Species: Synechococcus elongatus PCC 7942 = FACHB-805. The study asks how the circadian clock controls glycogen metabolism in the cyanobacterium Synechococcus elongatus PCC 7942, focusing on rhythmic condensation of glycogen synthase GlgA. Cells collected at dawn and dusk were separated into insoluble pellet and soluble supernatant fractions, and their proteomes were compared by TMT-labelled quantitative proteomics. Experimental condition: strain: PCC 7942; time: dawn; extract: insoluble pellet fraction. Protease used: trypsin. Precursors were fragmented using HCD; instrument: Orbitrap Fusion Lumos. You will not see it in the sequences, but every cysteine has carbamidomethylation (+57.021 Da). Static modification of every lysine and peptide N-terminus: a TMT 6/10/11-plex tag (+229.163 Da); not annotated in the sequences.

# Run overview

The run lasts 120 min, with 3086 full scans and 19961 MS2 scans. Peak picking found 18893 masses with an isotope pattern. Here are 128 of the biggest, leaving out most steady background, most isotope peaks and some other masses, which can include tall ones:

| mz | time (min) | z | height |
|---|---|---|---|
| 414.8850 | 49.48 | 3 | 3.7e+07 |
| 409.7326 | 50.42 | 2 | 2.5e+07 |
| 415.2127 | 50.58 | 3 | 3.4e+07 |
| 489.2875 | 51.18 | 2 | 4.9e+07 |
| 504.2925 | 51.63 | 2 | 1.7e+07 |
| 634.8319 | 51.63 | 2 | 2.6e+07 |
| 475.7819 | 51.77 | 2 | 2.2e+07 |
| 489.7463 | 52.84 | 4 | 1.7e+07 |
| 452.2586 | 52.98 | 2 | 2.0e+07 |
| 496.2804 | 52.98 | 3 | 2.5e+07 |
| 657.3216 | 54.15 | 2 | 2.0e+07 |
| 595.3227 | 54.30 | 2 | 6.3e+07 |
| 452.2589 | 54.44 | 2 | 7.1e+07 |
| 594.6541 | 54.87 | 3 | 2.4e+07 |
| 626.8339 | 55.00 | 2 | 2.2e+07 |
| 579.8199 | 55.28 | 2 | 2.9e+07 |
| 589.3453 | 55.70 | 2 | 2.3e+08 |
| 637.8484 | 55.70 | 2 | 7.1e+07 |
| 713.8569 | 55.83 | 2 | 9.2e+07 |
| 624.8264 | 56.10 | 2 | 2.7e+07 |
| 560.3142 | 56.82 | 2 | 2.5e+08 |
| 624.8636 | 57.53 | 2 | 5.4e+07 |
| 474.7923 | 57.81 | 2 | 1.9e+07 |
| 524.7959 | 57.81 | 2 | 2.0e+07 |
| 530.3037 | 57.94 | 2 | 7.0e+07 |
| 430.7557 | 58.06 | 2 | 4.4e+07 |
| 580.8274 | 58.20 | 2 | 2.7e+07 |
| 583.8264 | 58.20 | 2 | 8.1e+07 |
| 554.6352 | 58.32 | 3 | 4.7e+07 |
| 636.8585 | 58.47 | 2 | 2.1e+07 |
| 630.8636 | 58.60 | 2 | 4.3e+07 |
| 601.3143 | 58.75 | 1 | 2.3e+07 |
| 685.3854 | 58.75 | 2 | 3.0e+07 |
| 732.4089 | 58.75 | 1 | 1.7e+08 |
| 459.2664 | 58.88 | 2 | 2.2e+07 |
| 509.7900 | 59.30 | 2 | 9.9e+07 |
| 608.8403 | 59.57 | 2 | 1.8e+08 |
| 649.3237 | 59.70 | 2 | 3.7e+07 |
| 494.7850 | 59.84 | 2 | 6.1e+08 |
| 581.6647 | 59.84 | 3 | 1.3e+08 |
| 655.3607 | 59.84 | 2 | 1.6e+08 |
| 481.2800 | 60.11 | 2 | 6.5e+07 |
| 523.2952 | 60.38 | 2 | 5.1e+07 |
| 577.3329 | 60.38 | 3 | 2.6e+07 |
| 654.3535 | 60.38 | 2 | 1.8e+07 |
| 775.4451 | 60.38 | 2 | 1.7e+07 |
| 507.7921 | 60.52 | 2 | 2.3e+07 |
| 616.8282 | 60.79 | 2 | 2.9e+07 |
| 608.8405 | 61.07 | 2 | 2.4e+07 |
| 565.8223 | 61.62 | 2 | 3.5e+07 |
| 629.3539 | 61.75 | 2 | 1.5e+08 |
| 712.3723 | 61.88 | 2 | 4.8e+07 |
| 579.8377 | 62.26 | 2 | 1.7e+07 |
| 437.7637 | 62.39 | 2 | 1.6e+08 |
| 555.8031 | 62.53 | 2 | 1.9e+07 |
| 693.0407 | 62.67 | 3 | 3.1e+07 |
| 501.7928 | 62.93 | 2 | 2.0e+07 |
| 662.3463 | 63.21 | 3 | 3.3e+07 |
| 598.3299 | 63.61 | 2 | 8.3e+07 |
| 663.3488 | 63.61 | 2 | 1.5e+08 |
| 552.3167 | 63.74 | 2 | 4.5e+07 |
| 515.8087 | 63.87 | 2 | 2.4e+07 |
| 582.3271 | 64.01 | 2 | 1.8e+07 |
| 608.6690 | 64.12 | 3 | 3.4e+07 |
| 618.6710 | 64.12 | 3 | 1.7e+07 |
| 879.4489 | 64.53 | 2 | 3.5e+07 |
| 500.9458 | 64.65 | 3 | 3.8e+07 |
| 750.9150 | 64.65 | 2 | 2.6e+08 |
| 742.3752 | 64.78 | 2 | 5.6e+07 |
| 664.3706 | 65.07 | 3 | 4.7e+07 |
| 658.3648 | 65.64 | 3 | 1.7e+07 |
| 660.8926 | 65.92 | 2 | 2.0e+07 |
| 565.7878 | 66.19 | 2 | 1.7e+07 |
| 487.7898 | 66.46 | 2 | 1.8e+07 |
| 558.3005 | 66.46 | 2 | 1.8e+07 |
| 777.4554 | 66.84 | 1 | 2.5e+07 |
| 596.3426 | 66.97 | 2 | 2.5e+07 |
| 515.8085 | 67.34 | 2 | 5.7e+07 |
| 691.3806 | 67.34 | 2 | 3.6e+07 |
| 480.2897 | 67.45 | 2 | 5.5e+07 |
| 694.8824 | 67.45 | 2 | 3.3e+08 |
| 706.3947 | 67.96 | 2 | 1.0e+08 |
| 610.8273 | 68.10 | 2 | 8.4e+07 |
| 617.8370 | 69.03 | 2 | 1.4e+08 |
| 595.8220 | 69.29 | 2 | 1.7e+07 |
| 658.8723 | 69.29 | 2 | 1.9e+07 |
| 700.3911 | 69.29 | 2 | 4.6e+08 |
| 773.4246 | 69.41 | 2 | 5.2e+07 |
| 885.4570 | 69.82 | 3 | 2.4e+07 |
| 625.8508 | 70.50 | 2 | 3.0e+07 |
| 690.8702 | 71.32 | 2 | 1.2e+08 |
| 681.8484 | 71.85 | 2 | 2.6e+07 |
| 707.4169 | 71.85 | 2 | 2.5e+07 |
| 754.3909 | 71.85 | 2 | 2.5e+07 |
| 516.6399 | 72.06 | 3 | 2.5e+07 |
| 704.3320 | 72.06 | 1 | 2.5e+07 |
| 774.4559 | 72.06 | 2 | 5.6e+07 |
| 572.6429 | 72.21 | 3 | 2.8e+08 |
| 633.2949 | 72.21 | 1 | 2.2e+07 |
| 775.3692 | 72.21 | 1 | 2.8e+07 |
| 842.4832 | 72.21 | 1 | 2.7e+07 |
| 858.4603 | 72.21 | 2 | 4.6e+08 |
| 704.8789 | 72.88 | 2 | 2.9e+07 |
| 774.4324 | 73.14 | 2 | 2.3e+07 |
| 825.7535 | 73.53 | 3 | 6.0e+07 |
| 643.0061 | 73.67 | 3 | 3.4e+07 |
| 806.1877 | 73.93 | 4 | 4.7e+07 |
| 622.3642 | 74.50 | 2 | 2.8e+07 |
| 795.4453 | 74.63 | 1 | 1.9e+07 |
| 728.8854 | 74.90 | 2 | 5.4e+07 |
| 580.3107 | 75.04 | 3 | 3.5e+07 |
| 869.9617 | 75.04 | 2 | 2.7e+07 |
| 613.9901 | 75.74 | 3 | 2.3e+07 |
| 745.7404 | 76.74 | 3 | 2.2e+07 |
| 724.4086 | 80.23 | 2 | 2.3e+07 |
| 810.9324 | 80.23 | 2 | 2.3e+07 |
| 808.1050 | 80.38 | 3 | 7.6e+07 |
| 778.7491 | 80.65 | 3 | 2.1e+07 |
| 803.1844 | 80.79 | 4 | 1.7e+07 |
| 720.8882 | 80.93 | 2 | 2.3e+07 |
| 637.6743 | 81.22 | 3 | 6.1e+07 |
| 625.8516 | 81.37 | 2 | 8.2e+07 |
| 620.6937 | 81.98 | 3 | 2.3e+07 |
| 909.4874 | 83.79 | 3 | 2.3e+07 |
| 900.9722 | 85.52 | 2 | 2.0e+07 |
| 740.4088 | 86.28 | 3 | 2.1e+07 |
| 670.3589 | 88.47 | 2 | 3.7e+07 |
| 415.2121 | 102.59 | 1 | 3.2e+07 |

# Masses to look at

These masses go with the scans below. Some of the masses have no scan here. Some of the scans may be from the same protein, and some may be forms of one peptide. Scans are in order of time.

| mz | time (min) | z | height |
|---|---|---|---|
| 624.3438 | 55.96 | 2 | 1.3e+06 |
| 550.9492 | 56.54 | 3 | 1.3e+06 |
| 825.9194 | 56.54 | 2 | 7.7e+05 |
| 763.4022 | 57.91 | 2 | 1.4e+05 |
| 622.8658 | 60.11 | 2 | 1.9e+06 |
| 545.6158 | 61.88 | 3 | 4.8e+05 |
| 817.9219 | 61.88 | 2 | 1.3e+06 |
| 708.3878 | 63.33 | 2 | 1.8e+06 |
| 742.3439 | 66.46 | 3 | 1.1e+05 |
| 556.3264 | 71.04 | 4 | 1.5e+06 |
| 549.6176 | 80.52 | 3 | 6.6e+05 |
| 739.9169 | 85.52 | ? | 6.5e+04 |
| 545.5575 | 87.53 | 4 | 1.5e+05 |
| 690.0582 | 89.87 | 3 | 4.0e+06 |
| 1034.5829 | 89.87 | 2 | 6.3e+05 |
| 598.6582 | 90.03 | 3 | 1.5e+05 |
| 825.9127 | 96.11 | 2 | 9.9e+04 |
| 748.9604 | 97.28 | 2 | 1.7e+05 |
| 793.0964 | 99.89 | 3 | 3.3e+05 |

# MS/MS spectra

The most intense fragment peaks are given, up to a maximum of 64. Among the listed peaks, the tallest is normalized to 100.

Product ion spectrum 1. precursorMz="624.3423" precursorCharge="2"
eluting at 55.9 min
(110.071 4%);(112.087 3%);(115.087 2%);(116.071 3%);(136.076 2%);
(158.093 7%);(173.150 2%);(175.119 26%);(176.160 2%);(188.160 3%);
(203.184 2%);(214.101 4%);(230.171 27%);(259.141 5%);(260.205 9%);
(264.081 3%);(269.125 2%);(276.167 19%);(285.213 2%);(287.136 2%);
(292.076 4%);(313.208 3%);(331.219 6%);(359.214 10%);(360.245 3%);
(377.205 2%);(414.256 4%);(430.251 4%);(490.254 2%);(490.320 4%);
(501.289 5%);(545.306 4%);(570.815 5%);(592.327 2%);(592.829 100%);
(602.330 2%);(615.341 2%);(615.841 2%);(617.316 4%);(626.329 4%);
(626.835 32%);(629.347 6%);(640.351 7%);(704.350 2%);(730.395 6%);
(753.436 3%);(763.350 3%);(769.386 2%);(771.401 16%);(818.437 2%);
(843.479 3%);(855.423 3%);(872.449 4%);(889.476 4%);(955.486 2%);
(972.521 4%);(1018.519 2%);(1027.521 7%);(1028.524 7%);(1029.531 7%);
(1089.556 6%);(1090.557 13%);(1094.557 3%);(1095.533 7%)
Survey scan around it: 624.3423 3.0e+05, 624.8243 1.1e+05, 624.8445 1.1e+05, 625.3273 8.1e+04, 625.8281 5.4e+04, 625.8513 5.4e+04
Rank 1: EAAQTLETR
Estimated confidence: 0.99
Protein: DNA repair protein RecN (Synpcc7942_1779, Q31MB0)
Peak labels: 112.087 [imm. R-NH3] | 158.093 [y1-NH3] | 175.119 [y1] | 230.171 [cleaved tag] | 259.141 [y2-NH3] | 276.167 [y2] | 331.219 [a1] | 359.214 [b1] | 430.251 [b2] | 501.289 [b3] | 615.341 [precursor-H2O^2+] | 615.841 [precursor-H2O^2+ isotope] | 629.347 [b4] | 730.395 [b5] | 818.437 [y7] | 843.479 [b6] | 872.449 [y8-NH3] | 889.476 [y8] | 955.486 [b7-NH3] | 972.521 [b7]

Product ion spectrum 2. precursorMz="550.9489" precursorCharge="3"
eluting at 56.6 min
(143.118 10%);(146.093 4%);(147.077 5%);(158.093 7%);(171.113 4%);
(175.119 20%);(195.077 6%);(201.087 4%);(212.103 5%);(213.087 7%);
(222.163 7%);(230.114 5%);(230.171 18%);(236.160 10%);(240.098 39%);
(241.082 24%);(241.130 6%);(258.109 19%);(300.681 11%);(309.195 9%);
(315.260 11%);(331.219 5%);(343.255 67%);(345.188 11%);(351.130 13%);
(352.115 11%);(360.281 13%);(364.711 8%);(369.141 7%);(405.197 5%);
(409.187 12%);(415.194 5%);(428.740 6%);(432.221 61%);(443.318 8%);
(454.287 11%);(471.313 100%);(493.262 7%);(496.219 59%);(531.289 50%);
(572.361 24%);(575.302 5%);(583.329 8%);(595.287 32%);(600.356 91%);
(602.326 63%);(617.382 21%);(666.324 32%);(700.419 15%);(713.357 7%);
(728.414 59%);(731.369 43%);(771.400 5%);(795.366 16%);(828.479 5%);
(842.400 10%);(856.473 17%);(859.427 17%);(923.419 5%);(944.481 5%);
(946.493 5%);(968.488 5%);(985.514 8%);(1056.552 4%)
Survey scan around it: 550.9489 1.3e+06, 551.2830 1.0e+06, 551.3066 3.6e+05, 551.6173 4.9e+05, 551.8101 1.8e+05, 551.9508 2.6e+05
Rank 1: LQEQQEAVSSM[Oxidation]R
Estimated confidence: 0.99
Protein: Peptide chain release factor 1 (prfA, Q31L36)
Peak labels: 143.118 [AV-CO internal] | 158.093 [y1-NH3] | 171.113 [AV internal] | 175.119 [y1] | 201.087 [EA internal] | 230.114 [QE-CO internal] | 230.171 [cleaved tag] | 240.098 [y4-NH3^2+] | 258.109 [QE internal] | 315.260 [a1] | 343.255 [b1] | 345.188 [y3-CH4SO] | 409.187 [y3] | 432.221 [y4-CH4SO] | 443.318 [a2] | 454.287 [b2-NH3] | 471.313 [b2] | 496.219 [y4] | 531.289 [y5-CH4SO] | 572.361 [a3] | 583.329 [b3-NH3] | 595.287 [y5] | 600.356 [b3] | 602.326 [y6-CH4SO] | 666.324 [y6] | 700.419 [a4] | 728.414 [b4] | 731.369 [y7-CH4SO] | 795.366 [y7] | 828.479 [a5] | 856.473 [b5] | 859.427 [y8-CH4SO] | 923.419 [y8] | 968.488 [b6-NH3] | 985.514 [b6] | 1056.552 [b7]

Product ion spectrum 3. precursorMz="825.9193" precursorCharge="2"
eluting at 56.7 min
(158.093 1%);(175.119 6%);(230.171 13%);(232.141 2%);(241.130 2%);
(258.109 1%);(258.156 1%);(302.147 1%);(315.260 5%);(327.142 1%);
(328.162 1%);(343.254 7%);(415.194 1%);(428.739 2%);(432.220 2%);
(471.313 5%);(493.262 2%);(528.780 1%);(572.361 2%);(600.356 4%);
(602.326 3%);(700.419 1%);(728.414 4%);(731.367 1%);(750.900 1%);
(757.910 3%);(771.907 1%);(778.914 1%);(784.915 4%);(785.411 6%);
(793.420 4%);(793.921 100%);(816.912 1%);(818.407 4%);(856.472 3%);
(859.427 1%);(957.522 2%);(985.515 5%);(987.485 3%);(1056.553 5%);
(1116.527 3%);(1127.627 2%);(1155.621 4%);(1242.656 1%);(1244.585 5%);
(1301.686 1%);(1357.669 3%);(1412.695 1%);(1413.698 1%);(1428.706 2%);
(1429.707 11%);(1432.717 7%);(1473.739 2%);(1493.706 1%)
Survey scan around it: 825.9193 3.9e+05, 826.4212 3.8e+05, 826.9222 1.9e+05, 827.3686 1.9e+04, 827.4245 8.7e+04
Same neutral mass as scan 2, in a different charge state and at about the same time. Shared peaks include that scan's b1, b2, b3, b4, b5, b6, b7 and y1.
Rank 1: LQEQQEAVSSM[Oxidation]R
Estimated confidence: 0.99
Protein: Peptide chain release factor 1 (prfA, Q31L36)
Peak labels: 158.093 [y1-NH3] | 175.119 [y1] | 230.171 [cleaved tag] | 258.156 [y2-CH4SO] | 315.260 [a1] | 343.254 [b1] | 432.220 [y4-CH4SO] | 471.313 [b2] | 572.361 [a3] | 600.356 [b3] | 602.326 [y6-CH4SO] | 700.419 [a4] | 728.414 [b4] | 731.367 [y7-CH4SO] | 793.921 [precursor-CH4SO^2+] | 816.912 [precursor-H2O^2+] | 856.472 [b5] | 859.427 [y8-CH4SO] | 957.522 [a6] | 985.515 [b6] | 987.485 [y9-CH4SO] | 1056.553 [b7] | 1116.527 [y10-CH4SO] | 1127.627 [a8] | 1155.621 [b8] | 1242.656 [b9] | 1244.585 [y11-CH4SO]

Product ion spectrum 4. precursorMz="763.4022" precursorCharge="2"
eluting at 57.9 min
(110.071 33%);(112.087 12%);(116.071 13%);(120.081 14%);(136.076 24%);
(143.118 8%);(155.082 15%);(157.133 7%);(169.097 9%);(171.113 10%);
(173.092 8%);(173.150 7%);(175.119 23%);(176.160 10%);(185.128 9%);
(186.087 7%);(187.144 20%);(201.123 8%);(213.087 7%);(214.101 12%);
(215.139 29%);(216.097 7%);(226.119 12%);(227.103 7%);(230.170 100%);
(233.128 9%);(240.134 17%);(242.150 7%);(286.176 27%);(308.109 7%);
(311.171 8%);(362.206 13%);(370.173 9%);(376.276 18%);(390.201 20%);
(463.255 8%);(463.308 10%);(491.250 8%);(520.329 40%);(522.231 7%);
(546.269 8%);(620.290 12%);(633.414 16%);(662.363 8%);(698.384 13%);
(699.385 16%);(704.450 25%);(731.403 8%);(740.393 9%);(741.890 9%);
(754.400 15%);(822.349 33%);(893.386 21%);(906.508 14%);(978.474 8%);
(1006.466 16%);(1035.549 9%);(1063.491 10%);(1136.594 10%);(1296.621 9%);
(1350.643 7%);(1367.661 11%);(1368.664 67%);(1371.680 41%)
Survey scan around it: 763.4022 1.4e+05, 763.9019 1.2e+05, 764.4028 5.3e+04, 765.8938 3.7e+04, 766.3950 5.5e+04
Rank 1: CTESDAIGSK
Estimated confidence: 0.99
Protein: Riboflavin-specific deaminase (Synpcc7942_1186, Q31P03)
Peak labels: 230.170 [cleaved tag] | 242.150 [AIG internal] | 362.206 [a1] | 376.276 [y1] | 390.201 [b1] | 463.255 [a2] | 463.308 [y2] | 491.250 [b2] | 520.329 [y3] | 620.290 [b3] | 633.414 [y4] | 704.450 [y5] | 754.400 [precursor-H2O^2+] | 822.349 [b5] | 893.386 [b6] | 906.508 [y7] | 978.474 [a7] | 1006.466 [b7] | 1035.549 [y8] | 1063.491 [b8] | 1136.594 [y9]

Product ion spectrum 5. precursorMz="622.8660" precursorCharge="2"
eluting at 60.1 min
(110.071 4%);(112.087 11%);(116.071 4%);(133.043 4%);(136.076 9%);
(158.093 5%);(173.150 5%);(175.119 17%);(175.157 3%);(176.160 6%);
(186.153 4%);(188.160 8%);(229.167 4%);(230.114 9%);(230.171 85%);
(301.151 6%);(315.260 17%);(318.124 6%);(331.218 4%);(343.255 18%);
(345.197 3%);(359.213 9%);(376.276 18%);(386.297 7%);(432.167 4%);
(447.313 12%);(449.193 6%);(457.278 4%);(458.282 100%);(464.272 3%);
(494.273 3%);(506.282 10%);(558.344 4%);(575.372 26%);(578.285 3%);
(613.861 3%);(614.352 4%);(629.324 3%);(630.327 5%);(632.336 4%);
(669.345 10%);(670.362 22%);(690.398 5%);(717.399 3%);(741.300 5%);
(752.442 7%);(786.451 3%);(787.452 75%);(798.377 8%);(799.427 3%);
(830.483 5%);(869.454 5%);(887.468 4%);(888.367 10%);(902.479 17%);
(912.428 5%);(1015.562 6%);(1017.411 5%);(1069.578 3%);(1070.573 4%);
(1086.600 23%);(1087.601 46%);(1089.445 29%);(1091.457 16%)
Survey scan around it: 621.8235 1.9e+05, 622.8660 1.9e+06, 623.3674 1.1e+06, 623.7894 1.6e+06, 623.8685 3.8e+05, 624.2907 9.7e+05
Rank 1: LDPDQAK
Estimated confidence: 0.99
Protein: Phasin family protein (Synpcc7942_2355, Q31KN4)
Peak labels: 230.171 [cleaved tag] | 315.260 [a1] | 343.255 [b1] | 376.276 [y1] | 447.313 [y2] | 458.282 [b2] | 558.344 [y3-NH3] | 575.372 [y3] | 613.861 [precursor-H2O^2+] | 614.352 [precursor-NH3^2+] | 670.362 [b4] | 690.398 [y4] | 787.452 [y5] | 869.454 [b6] | 902.479 [y6]
Likely also present: EFYENCR, 2+, precursor 623.79. Ions: 175.119 [y1] | 449.193 [y3] | 506.282 [b2] | 669.345 [b3] | 741.300 [y5] | 798.377 [b4] | 888.367 [y6] | 912.428 [b5]

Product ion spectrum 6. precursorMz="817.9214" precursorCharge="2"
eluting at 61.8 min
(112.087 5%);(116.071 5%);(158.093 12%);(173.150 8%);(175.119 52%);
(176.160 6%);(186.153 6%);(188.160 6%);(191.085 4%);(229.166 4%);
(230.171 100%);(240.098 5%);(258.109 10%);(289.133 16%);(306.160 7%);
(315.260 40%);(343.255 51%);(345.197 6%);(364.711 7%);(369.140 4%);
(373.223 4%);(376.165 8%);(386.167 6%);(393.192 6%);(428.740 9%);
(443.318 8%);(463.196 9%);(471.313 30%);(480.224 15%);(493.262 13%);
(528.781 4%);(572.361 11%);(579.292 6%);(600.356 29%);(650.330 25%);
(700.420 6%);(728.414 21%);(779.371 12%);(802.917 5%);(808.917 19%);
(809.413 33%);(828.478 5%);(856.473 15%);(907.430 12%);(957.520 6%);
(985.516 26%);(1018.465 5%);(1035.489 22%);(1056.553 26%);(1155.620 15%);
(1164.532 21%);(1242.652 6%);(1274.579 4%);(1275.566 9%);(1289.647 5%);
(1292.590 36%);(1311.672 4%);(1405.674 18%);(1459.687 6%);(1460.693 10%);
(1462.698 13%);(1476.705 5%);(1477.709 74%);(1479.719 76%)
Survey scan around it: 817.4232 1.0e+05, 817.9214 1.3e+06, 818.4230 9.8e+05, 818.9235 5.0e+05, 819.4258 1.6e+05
Relative to scan 3, the neutral mass is about 16.00 Da lighter. Shared peaks include scan 3's b3, b4, b5, b6, b7, b8, b9 and y1.
Rank 1: LQEQQEAVSSMR
Estimated confidence: 0.99
Protein: Peptide chain release factor 1 (prfA, Q31L36)
Peak labels: 112.087 [imm. R-NH3] | 158.093 [y1-NH3] | 175.119 [y1] | 230.171 [cleaved tag] | 240.098 [QE-H2O internal] | 258.109 [QE internal] | 289.133 [y2-NH3] | 306.160 [y2] | 315.260 [a1] | 343.255 [b1] | 376.165 [y3-NH3] | 386.167 [QEQ internal] | 393.192 [y3] | 443.318 [a2] | 463.196 [y4-NH3] | 471.313 [b2] | 480.224 [y4] | 572.361 [a3] | 579.292 [y5] | 600.356 [b3] | 650.330 [y6] | 700.420 [a4] | 728.414 [b4] | 779.371 [y7] | 808.917 [precursor-H2O^2+] | 809.413 [precursor-NH3^2+] | 828.478 [a5] | 856.473 [b5] | 907.430 [y8] | 957.520 [a6] | 985.516 [b6] | 1018.465 [y9-NH3] | 1035.489 [y9] | 1056.553 [b7] | 1155.620 [b8] | 1164.532 [y10] | 1242.652 [b9] | 1274.579 [y11-H2O] | 1275.566 [y11-NH3] | 1292.590 [y11] | 1311.672 [b10-H2O]

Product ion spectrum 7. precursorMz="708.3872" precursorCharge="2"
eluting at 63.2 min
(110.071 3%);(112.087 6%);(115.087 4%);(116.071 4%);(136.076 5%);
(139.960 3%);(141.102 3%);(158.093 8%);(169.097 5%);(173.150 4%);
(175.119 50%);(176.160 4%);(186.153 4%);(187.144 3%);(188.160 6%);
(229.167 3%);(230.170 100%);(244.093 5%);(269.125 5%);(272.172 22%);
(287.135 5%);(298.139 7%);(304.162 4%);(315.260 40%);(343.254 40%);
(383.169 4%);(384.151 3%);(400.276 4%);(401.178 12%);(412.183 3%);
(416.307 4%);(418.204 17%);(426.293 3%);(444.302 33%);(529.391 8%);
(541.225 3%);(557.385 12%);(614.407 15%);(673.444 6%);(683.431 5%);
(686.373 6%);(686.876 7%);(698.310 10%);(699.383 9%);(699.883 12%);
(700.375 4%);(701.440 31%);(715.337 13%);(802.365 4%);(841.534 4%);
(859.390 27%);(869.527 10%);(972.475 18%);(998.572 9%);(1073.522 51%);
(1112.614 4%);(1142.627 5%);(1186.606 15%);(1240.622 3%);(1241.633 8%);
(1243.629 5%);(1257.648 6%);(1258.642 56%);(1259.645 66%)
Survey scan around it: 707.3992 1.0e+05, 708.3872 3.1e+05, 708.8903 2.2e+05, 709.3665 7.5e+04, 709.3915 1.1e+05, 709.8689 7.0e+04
Rank 1: ITIGSPAENER
Estimated confidence: 0.99
Protein: Histidinol-phosphate aminotransferase (hisC, Q31PF9)
Peak labels: 112.087 [imm. R-NH3] | 141.102 [PA-CO internal] | 158.093 [y1-NH3] | 169.097 [PA internal] | 175.119 [y1] | 230.170 [cleaved tag] | 244.093 [EN internal] | 287.135 [y2-NH3] | 298.139 [PAE internal] | 304.162 [y2] | 315.260 [a1] | 343.254 [b1] | 401.178 [y3-NH3] | 412.183 [PAEN internal] | 416.307 [a2] | 418.204 [y3] | 426.293 [b2-H2O] | 444.302 [b2] | 529.391 [a3] | 541.225 [PAENE internal] | 557.385 [b3] | 614.407 [b4] | 673.444 [a5] | 683.431 [b5-H2O] | 698.310 [y6-NH3] | 699.383 [precursor-H2O^2+] | 699.883 [precursor-H2O^2+ isotope] | 700.375 [precursor-H2O^2+ 2nd isotope] | 701.440 [b5] | 715.337 [y6] | 802.365 [y7] | 841.534 [a7] | 859.390 [y8] | 869.527 [b7] | 972.475 [y9] | 998.572 [b8] | 1073.522 [y10] | 1112.614 [b9]

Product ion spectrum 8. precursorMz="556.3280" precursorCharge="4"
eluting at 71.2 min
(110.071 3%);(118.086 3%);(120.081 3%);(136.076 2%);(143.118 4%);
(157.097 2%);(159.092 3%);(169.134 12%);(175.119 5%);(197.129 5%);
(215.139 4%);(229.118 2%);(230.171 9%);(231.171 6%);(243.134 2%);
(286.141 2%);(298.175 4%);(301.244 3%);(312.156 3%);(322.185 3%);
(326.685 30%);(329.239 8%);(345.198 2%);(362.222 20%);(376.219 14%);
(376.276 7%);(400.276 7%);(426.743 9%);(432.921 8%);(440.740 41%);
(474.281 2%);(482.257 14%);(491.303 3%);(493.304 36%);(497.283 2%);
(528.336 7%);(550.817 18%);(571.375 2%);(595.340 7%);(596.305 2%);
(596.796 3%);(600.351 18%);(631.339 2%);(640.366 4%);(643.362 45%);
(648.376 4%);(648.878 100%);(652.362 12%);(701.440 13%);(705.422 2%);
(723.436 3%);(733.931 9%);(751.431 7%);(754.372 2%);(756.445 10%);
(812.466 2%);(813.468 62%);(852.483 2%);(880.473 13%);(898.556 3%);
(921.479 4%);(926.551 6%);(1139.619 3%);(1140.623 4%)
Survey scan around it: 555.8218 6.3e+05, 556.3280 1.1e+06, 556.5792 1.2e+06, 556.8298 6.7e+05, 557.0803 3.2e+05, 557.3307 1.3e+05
Rank 1: VAQDLGIPVDQRPIDK
Estimated confidence: 0.99
Protein: Branched-chain-amino-acid aminotransferase (ilvE, Q31PG0)
Peak labels: 169.134 [PV-CO internal] | 197.129 [PV internal] | 229.118 [DL internal] | 230.171 [cleaved tag] | 286.141 [DLG internal] | 301.244 [a1] | 312.156 [PVD internal] | 329.239 [b1] | 376.276 [y1] | 400.276 [b2] | 432.921 [y9^3+] | 474.281 [y2-NH3] | 491.303 [y2] | 493.304 [y6^2+] | 528.336 [b3] | 550.817 [y7^2+] | 600.351 [y8^2+] | 640.366 [y9-NH3^2+] | 643.362 [b4] | 648.878 [y9^2+] | 701.440 [y4] | 705.422 [y10^2+] | 733.931 [y11^2+] | 756.445 [b5] | 813.468 [b6] | 898.556 [a7] | 926.551 [b7]

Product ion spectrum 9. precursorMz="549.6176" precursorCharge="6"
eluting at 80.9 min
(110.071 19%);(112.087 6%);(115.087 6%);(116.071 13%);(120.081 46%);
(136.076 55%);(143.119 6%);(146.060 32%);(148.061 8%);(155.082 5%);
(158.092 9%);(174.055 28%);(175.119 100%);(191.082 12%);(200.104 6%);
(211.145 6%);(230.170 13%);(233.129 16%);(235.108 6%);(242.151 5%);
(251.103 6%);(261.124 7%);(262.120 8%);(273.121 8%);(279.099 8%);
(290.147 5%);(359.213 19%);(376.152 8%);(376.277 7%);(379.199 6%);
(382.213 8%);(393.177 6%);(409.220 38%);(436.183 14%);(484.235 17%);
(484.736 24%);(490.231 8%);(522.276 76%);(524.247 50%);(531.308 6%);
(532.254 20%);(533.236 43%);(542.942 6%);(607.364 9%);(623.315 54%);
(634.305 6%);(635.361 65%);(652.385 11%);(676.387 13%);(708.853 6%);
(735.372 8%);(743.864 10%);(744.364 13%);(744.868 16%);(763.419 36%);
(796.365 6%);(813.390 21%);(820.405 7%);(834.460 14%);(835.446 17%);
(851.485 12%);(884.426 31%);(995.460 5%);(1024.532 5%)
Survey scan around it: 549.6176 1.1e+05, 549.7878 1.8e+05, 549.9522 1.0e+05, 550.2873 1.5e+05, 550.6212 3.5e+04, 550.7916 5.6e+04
Rank 1: no reliable match

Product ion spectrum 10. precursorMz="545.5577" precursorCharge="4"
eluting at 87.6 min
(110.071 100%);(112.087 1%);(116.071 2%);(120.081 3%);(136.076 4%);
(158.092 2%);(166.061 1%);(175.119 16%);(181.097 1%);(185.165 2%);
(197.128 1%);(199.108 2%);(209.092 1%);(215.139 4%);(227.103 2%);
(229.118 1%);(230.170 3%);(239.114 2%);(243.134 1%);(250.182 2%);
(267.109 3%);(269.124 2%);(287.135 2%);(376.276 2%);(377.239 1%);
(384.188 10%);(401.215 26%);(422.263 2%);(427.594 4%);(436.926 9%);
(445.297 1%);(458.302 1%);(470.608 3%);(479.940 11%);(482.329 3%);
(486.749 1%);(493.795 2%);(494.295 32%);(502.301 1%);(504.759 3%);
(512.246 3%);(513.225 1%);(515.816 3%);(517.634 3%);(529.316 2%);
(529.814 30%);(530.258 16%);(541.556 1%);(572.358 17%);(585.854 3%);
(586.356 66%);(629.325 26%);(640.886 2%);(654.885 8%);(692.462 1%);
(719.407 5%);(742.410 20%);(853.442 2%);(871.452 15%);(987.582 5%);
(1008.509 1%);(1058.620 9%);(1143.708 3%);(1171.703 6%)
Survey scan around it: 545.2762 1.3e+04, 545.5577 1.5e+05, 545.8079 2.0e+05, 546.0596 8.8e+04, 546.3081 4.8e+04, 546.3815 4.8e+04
Rank 1: LRPLYDALHELVEPER
Estimated confidence: 0.99
Protein: PhoH-like protein (Synpcc7942_1775, Q31MB4)
Peak labels: 110.071 [imm. H] | 112.087 [imm. R-NH3] | 136.076 [imm. Y] | 158.092 [y1-NH3] | 175.119 [y1] | 199.108 [EP-CO internal] | 209.092 [EP-H2O internal] | 215.139 [EL-CO internal] | 227.103 [EP internal] | 229.118 [VE internal] | 230.170 [cleaved tag] | 239.114 [HE-CO internal] | 243.134 [EL internal] | 250.182 [b2^2+] | 267.109 [HE internal] | 287.135 [y2-NH3] | 384.188 [y3-NH3] | 401.215 [y3] | 436.926 [b9^3+] | 479.940 [b10^3+] | 482.329 [b2-NH3] | 494.295 [b6^2+] | 504.759 [y8^2+] | 512.246 [y4-H2O] | 513.225 [y4-NH3] | 517.634 [b11^3+] | 529.814 [b7^2+] | 530.258 [y4] | 586.356 [b8^2+] | 629.325 [y5] | 654.885 [b9^2+] | 692.462 [b4-NH3] | 719.407 [b10^2+] | 742.410 [y6] | 853.442 [y7-H2O] | 871.452 [y7] | 987.582 [b6] | 1008.509 [y8] | 1058.620 [b7] | 1143.708 [a8] | 1171.703 [b8]

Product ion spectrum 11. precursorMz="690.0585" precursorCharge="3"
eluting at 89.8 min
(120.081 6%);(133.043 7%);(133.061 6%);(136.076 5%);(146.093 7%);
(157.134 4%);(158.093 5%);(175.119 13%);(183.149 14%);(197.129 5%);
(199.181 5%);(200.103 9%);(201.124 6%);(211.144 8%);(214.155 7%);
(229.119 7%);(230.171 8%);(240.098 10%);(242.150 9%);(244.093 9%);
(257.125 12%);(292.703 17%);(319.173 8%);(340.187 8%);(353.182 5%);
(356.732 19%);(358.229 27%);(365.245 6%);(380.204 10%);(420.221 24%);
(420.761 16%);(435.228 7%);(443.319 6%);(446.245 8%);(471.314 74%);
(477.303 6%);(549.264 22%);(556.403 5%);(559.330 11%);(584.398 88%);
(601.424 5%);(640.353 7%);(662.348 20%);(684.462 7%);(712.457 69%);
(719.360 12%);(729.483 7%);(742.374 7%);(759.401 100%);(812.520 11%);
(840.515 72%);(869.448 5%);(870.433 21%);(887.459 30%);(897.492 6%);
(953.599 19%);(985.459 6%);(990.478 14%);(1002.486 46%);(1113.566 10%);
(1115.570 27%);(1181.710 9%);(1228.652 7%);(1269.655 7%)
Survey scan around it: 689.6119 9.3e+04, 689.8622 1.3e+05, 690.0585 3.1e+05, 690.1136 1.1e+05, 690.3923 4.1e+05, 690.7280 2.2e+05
Rank 1: QLLQQLLDQPLETSGR
Estimated confidence: 0.99
Protein: Signal recognition particle receptor FtsY (ftsY, Q31KB7)
Peak labels: 158.093 [y1-NH3] | 175.119 [y1] | 183.149 [PL-CO internal] | 201.124 [LD-CO internal] | 211.144 [PL internal] | 214.155 [LQ-CO internal] | 229.119 [LD internal] | 230.171 [cleaved tag] | 242.150 [LQ internal] | 244.093 [DQ internal] | 257.125 [QQ internal] | 319.173 [y3] | 340.187 [PLE internal] | 358.229 [b1] | 380.204 [y7^2+] | 420.221 [y4] | 435.228 [y8-H2O^2+] | 443.319 [a2] | 471.314 [b2] | 549.264 [y5] | 556.403 [a3] | 584.398 [b3] | 662.348 [y6] | 684.462 [a4] | 712.457 [b4] | 742.374 [y7-NH3] | 759.401 [y7] | 812.520 [a5] | 840.515 [b5] | 869.448 [y8-H2O] | 870.433 [y8-NH3] | 887.459 [y8] | 953.599 [b6] | 985.459 [y9-NH3] | 1002.486 [y9] | 1115.570 [y10] | 1181.710 [b8] | 1228.652 [y11]

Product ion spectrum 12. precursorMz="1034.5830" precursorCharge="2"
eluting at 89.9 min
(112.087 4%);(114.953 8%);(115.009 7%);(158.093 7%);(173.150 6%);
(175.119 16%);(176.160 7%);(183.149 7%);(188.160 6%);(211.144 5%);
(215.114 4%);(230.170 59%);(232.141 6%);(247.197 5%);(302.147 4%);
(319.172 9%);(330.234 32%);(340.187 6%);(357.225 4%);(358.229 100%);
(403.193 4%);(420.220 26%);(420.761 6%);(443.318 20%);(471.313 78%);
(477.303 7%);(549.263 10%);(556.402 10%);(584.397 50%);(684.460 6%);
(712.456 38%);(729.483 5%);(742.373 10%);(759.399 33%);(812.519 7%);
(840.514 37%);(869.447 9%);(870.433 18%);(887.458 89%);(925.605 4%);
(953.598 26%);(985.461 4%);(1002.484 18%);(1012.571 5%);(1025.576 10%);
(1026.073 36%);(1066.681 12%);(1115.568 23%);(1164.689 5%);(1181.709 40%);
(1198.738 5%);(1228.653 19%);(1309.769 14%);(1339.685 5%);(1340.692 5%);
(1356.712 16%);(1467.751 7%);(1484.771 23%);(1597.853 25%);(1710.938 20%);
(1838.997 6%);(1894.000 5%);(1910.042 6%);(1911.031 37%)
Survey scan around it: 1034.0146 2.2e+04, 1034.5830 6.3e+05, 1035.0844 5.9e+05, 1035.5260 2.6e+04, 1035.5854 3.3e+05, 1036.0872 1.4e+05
The same neutral mass as scan 11, in a different charge state and at about the same time. Shared peaks include that scan's y3, y4, y5, y7, y8, y9, y10 and y11.
Rank 1: QLLQQLLDQPLETSGR
Estimated confidence: 0.99
Protein: Signal recognition particle receptor FtsY (ftsY, Q31KB7)
Peak labels: 112.087 [imm. R-NH3] | 158.093 [y1-NH3] | 175.119 [y1] | 183.149 [PL-CO internal] | 211.144 [PL internal] | 215.114 [y2-NH3] | 230.170 [cleaved tag] | 232.141 [y2] | 302.147 [y3-NH3] | 319.172 [y3] | 330.234 [a1] | 340.187 [PLE internal] | 358.229 [b1] | 403.193 [y4-NH3] | 420.220 [y4] | 443.318 [a2] | 471.313 [b2] | 549.263 [y5] | 556.402 [a3] | 584.397 [b3] | 684.460 [a4] | 712.456 [b4] | 742.373 [y7-NH3] | 759.399 [y7] | 812.519 [a5] | 840.514 [b5] | 869.447 [y8-H2O] | 870.433 [y8-NH3] | 887.458 [y8] | 925.605 [a6] | 953.598 [b6] | 985.461 [y9-NH3] | 1002.484 [y9] | 1025.576 [precursor-H2O^2+] | 1026.073 [precursor-NH3^2+] | 1066.681 [b7] | 1115.568 [y10] | 1164.689 [b8-NH3] | 1181.709 [b8] | 1228.653 [y11] | 1309.769 [b9] | 1339.685 [y12-NH3] | 1340.692 [y12-NH3 isotope] | 1356.712 [y12] | 1467.751 [y13-NH3] | 1484.771 [y13] | 1597.853 [y14] | 1710.938 [y15]

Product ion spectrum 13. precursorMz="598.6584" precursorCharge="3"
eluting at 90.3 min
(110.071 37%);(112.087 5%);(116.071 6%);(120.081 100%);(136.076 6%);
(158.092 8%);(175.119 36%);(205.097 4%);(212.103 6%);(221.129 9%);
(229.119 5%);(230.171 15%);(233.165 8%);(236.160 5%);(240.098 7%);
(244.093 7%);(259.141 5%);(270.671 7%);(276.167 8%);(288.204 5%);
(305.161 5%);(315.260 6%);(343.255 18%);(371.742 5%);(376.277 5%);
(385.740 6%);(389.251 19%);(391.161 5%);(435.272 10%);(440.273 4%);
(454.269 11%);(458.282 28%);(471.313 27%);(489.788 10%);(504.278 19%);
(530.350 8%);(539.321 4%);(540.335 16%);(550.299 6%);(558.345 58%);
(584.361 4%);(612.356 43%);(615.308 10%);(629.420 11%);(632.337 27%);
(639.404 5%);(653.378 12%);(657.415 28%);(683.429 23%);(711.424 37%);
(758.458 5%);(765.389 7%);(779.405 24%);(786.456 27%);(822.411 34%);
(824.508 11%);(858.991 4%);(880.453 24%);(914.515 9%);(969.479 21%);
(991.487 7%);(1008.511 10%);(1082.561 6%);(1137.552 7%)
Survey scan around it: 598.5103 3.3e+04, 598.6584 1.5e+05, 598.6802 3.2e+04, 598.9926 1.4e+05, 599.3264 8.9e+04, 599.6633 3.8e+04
Rank 1: LQSVEQTFQDLTR
Estimated confidence: 0.99
Protein: Peptide chain release factor 1 (prfA, Q31L36)
Peak labels: 112.087 [imm. R-NH3] | 120.081 [imm. F] | 158.092 [y1-NH3] | 175.119 [y1] | 229.119 [VE internal] | 230.171 [cleaved tag] | 244.093 [QD internal] | 259.141 [y2-NH3] | 276.167 [y2] | 315.260 [a1] | 343.255 [b1] | 389.251 [y3] | 391.161 [FQD internal] | 471.313 [b2] | 504.278 [y4] | 530.350 [a3] | 540.335 [b3-H2O] | 558.345 [b3] | 615.308 [y5-NH3] | 629.420 [a4] | 632.337 [y5] | 639.404 [b4-H2O] | 657.415 [b4] | 758.458 [a5] | 779.405 [y6] | 786.456 [b5] | 880.453 [y7] | 914.515 [b6] | 991.487 [y8-NH3] | 1008.511 [y8] | 1137.552 [y9]

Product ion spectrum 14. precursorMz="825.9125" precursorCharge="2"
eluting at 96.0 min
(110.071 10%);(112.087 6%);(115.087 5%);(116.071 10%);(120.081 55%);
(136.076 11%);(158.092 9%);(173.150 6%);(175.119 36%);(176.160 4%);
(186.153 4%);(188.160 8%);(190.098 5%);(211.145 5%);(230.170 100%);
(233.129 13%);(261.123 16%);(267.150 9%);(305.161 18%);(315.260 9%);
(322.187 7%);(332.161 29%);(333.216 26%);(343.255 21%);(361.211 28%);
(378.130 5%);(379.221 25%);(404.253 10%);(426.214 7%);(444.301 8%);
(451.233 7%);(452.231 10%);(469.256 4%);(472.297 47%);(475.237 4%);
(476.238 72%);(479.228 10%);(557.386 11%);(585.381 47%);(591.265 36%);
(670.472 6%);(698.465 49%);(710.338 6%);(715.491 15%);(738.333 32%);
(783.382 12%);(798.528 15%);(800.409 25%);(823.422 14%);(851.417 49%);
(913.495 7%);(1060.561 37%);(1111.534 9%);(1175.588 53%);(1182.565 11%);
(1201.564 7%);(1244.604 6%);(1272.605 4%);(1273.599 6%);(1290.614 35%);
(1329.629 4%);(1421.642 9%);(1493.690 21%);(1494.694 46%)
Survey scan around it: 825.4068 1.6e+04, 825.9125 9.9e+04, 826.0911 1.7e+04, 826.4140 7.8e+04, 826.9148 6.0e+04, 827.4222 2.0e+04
Rank 1: MN[Deamidated]DFLPYAFFR
Estimated confidence: 0.99
Protein: Branched-chain-amino-acid aminotransferase (ilvE, Q31PG0)
Peak labels: 112.087 [imm. R-NH3] | 120.081 [imm. F] | 136.076 [imm. Y] | 158.092 [y1-NH3] | 175.119 [y1] | 211.145 [LP internal] | 230.170 [cleaved tag] | 233.129 [PY-CO internal] | 261.123 [PY internal] | 305.161 [y2-NH3] | 322.187 [y2] | 332.161 [PYA internal] | 333.216 [a1] | 361.211 [b1] | 378.130 [N[Deamidated]DF internal] | 452.231 [y3-NH3] | 469.256 [y3] | 476.238 [b2] | 479.228 [PYAF internal] | 591.265 [b3] | 710.338 [a4] | 738.333 [b4] | 783.382 [y6-NH3] | 800.409 [y6] | 823.422 [a5] | 851.417 [b5] | 913.495 [y7] | 1060.561 [y8] | 1111.534 [b7] | 1175.588 [y9] | 1182.565 [b8] | 1272.605 [y10-H2O] | 1273.599 [y10-NH3] | 1290.614 [y10] | 1329.629 [b9]

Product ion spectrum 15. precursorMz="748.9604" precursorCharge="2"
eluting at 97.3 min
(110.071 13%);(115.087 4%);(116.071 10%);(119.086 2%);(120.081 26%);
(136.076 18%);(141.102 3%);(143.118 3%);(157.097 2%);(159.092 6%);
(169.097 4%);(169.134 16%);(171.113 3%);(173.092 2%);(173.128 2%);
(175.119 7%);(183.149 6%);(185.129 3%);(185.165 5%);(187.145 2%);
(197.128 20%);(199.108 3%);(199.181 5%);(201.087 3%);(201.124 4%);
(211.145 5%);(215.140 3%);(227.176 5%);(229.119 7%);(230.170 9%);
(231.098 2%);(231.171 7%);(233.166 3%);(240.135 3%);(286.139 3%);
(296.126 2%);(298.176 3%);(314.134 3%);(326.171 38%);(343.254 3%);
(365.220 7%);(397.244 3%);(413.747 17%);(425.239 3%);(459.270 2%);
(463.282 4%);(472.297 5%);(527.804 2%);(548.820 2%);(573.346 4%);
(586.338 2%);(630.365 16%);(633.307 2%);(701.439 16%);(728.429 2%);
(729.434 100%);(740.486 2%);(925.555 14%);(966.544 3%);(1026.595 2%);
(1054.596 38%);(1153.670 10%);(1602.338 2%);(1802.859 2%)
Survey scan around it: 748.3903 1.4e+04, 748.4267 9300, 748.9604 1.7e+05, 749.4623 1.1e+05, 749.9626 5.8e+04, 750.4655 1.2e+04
Rank 1: IETGVPVEVLLV
Estimated confidence: 0.99
Protein: S-adenosylmethionine:tRNA ribosyltransferase-isomerase (queA, Q31KP1)
Peak labels: 230.170 [cleaved tag] | 231.171 [y2] | 326.171 [PVE internal] | 343.254 [b1] | 425.239 [VPVE internal] | 472.297 [b2] | 573.346 [b3] | 630.365 [b4] | 701.439 [a5] | 729.434 [b5] | 925.555 [b7] | 1026.595 [a8] | 1054.596 [b8] | 1153.670 [b9]

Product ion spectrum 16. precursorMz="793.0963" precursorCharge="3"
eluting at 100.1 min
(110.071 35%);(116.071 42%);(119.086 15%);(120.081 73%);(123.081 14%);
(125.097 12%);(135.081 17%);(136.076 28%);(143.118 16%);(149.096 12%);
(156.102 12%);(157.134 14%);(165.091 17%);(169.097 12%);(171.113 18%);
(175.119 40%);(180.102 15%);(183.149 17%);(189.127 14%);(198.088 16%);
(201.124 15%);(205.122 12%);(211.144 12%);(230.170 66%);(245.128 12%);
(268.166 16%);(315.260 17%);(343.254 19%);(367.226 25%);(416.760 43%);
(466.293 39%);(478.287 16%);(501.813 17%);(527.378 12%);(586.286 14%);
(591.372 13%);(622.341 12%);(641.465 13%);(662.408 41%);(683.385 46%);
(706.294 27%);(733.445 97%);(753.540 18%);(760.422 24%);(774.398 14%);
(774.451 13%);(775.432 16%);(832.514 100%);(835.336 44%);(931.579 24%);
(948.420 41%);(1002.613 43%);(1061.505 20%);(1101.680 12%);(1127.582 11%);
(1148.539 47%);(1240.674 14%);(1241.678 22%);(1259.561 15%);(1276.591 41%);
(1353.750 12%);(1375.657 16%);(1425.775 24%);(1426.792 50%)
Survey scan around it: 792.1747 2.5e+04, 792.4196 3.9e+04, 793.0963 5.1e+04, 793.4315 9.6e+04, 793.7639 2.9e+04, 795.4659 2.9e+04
Rank 1: TFLAAVVAVQSLLENQCER
Estimated confidence: 0.99
Protein: PhoH-like protein (Synpcc7942_1775, Q31MB4)
Peak labels: 120.081 [imm. F] | 143.118 [AV-CO internal] | 171.113 [AV internal] | 175.119 [y1] | 201.124 [SL internal] | 230.170 [cleaved tag] | 478.287 [b2] | 591.372 [b3] | 662.408 [b4] | 706.294 [y5] | 733.445 [b5] | 832.514 [b6] | 835.336 [y6] | 931.579 [b7] | 948.420 [y7] | 1002.613 [b8] | 1061.505 [y8] | 1101.680 [b9] | 1148.539 [y9] | 1259.561 [y10-NH3] | 1276.591 [y10] | 1375.657 [y11]

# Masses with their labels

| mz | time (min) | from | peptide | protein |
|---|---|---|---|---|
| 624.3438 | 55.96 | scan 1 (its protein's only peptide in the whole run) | EAAQTLETR | DNA repair protein RecN (Q31MB0) (rests on one peptide) |
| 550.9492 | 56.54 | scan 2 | LQEQQEAVSSM[Oxidation]R | prfA |
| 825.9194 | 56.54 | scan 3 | LQEQQEAVSSM[Oxidation]R | prfA |
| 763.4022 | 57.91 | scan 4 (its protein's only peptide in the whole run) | CTESDAIGSK | Riboflavin-specific deaminase (Q31P03) (rests on one peptide) |
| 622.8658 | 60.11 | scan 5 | LDPDQAK | Phasin family protein (Q31KN4) |
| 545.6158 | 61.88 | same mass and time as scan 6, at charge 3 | LQEQQEAVSSMR | prfA |
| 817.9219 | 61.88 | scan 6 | LQEQQEAVSSMR | prfA |
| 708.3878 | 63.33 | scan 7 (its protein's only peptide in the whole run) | ITIGSPAENER | hisC (rests on one peptide) |
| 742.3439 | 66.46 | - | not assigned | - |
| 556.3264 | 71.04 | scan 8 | VAQDLGIPVDQRPIDK | ilvE |
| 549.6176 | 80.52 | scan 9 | not assigned | - |
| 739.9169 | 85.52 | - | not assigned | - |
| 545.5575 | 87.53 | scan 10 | LRPLYDALHELVEPER | PhoH-like protein (Q31MB4) |
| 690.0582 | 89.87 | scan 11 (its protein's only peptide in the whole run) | QLLQQLLDQPLETSGR | ftsY (rests on one peptide) |
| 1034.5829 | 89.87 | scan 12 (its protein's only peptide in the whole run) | QLLQQLLDQPLETSGR | ftsY (rests on one peptide) |
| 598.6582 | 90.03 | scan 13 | LQSVEQTFQDLTR | prfA |
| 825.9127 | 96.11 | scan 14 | MN[Deamidated]DFLPYAFFR | ilvE |
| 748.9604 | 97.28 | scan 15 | IETGVPVEVLLV | queA |
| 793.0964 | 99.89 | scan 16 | TFLAAVVAVQSLLENQCER | PhoH-like protein (Q31MB4) |

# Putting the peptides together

- Scans 2, 3, 6 and 13: 2 peptides of Peptide chain release factor 1 (prfA, Q31L36). These scans cover residues 10-22 and 287-298 of its 368 residues.
- Scans 8 and 14: 2 peptides of Branched-chain-amino-acid aminotransferase (ilvE, Q31PG0). These scans cover residues 1-11 and 225-240 of its 304 residues.
- Scans 10 and 16: 2 peptides of PhoH-like protein (Synpcc7942_1775, Q31MB4). These scans cover residues 140-158 and 187-202 of its 321 residues.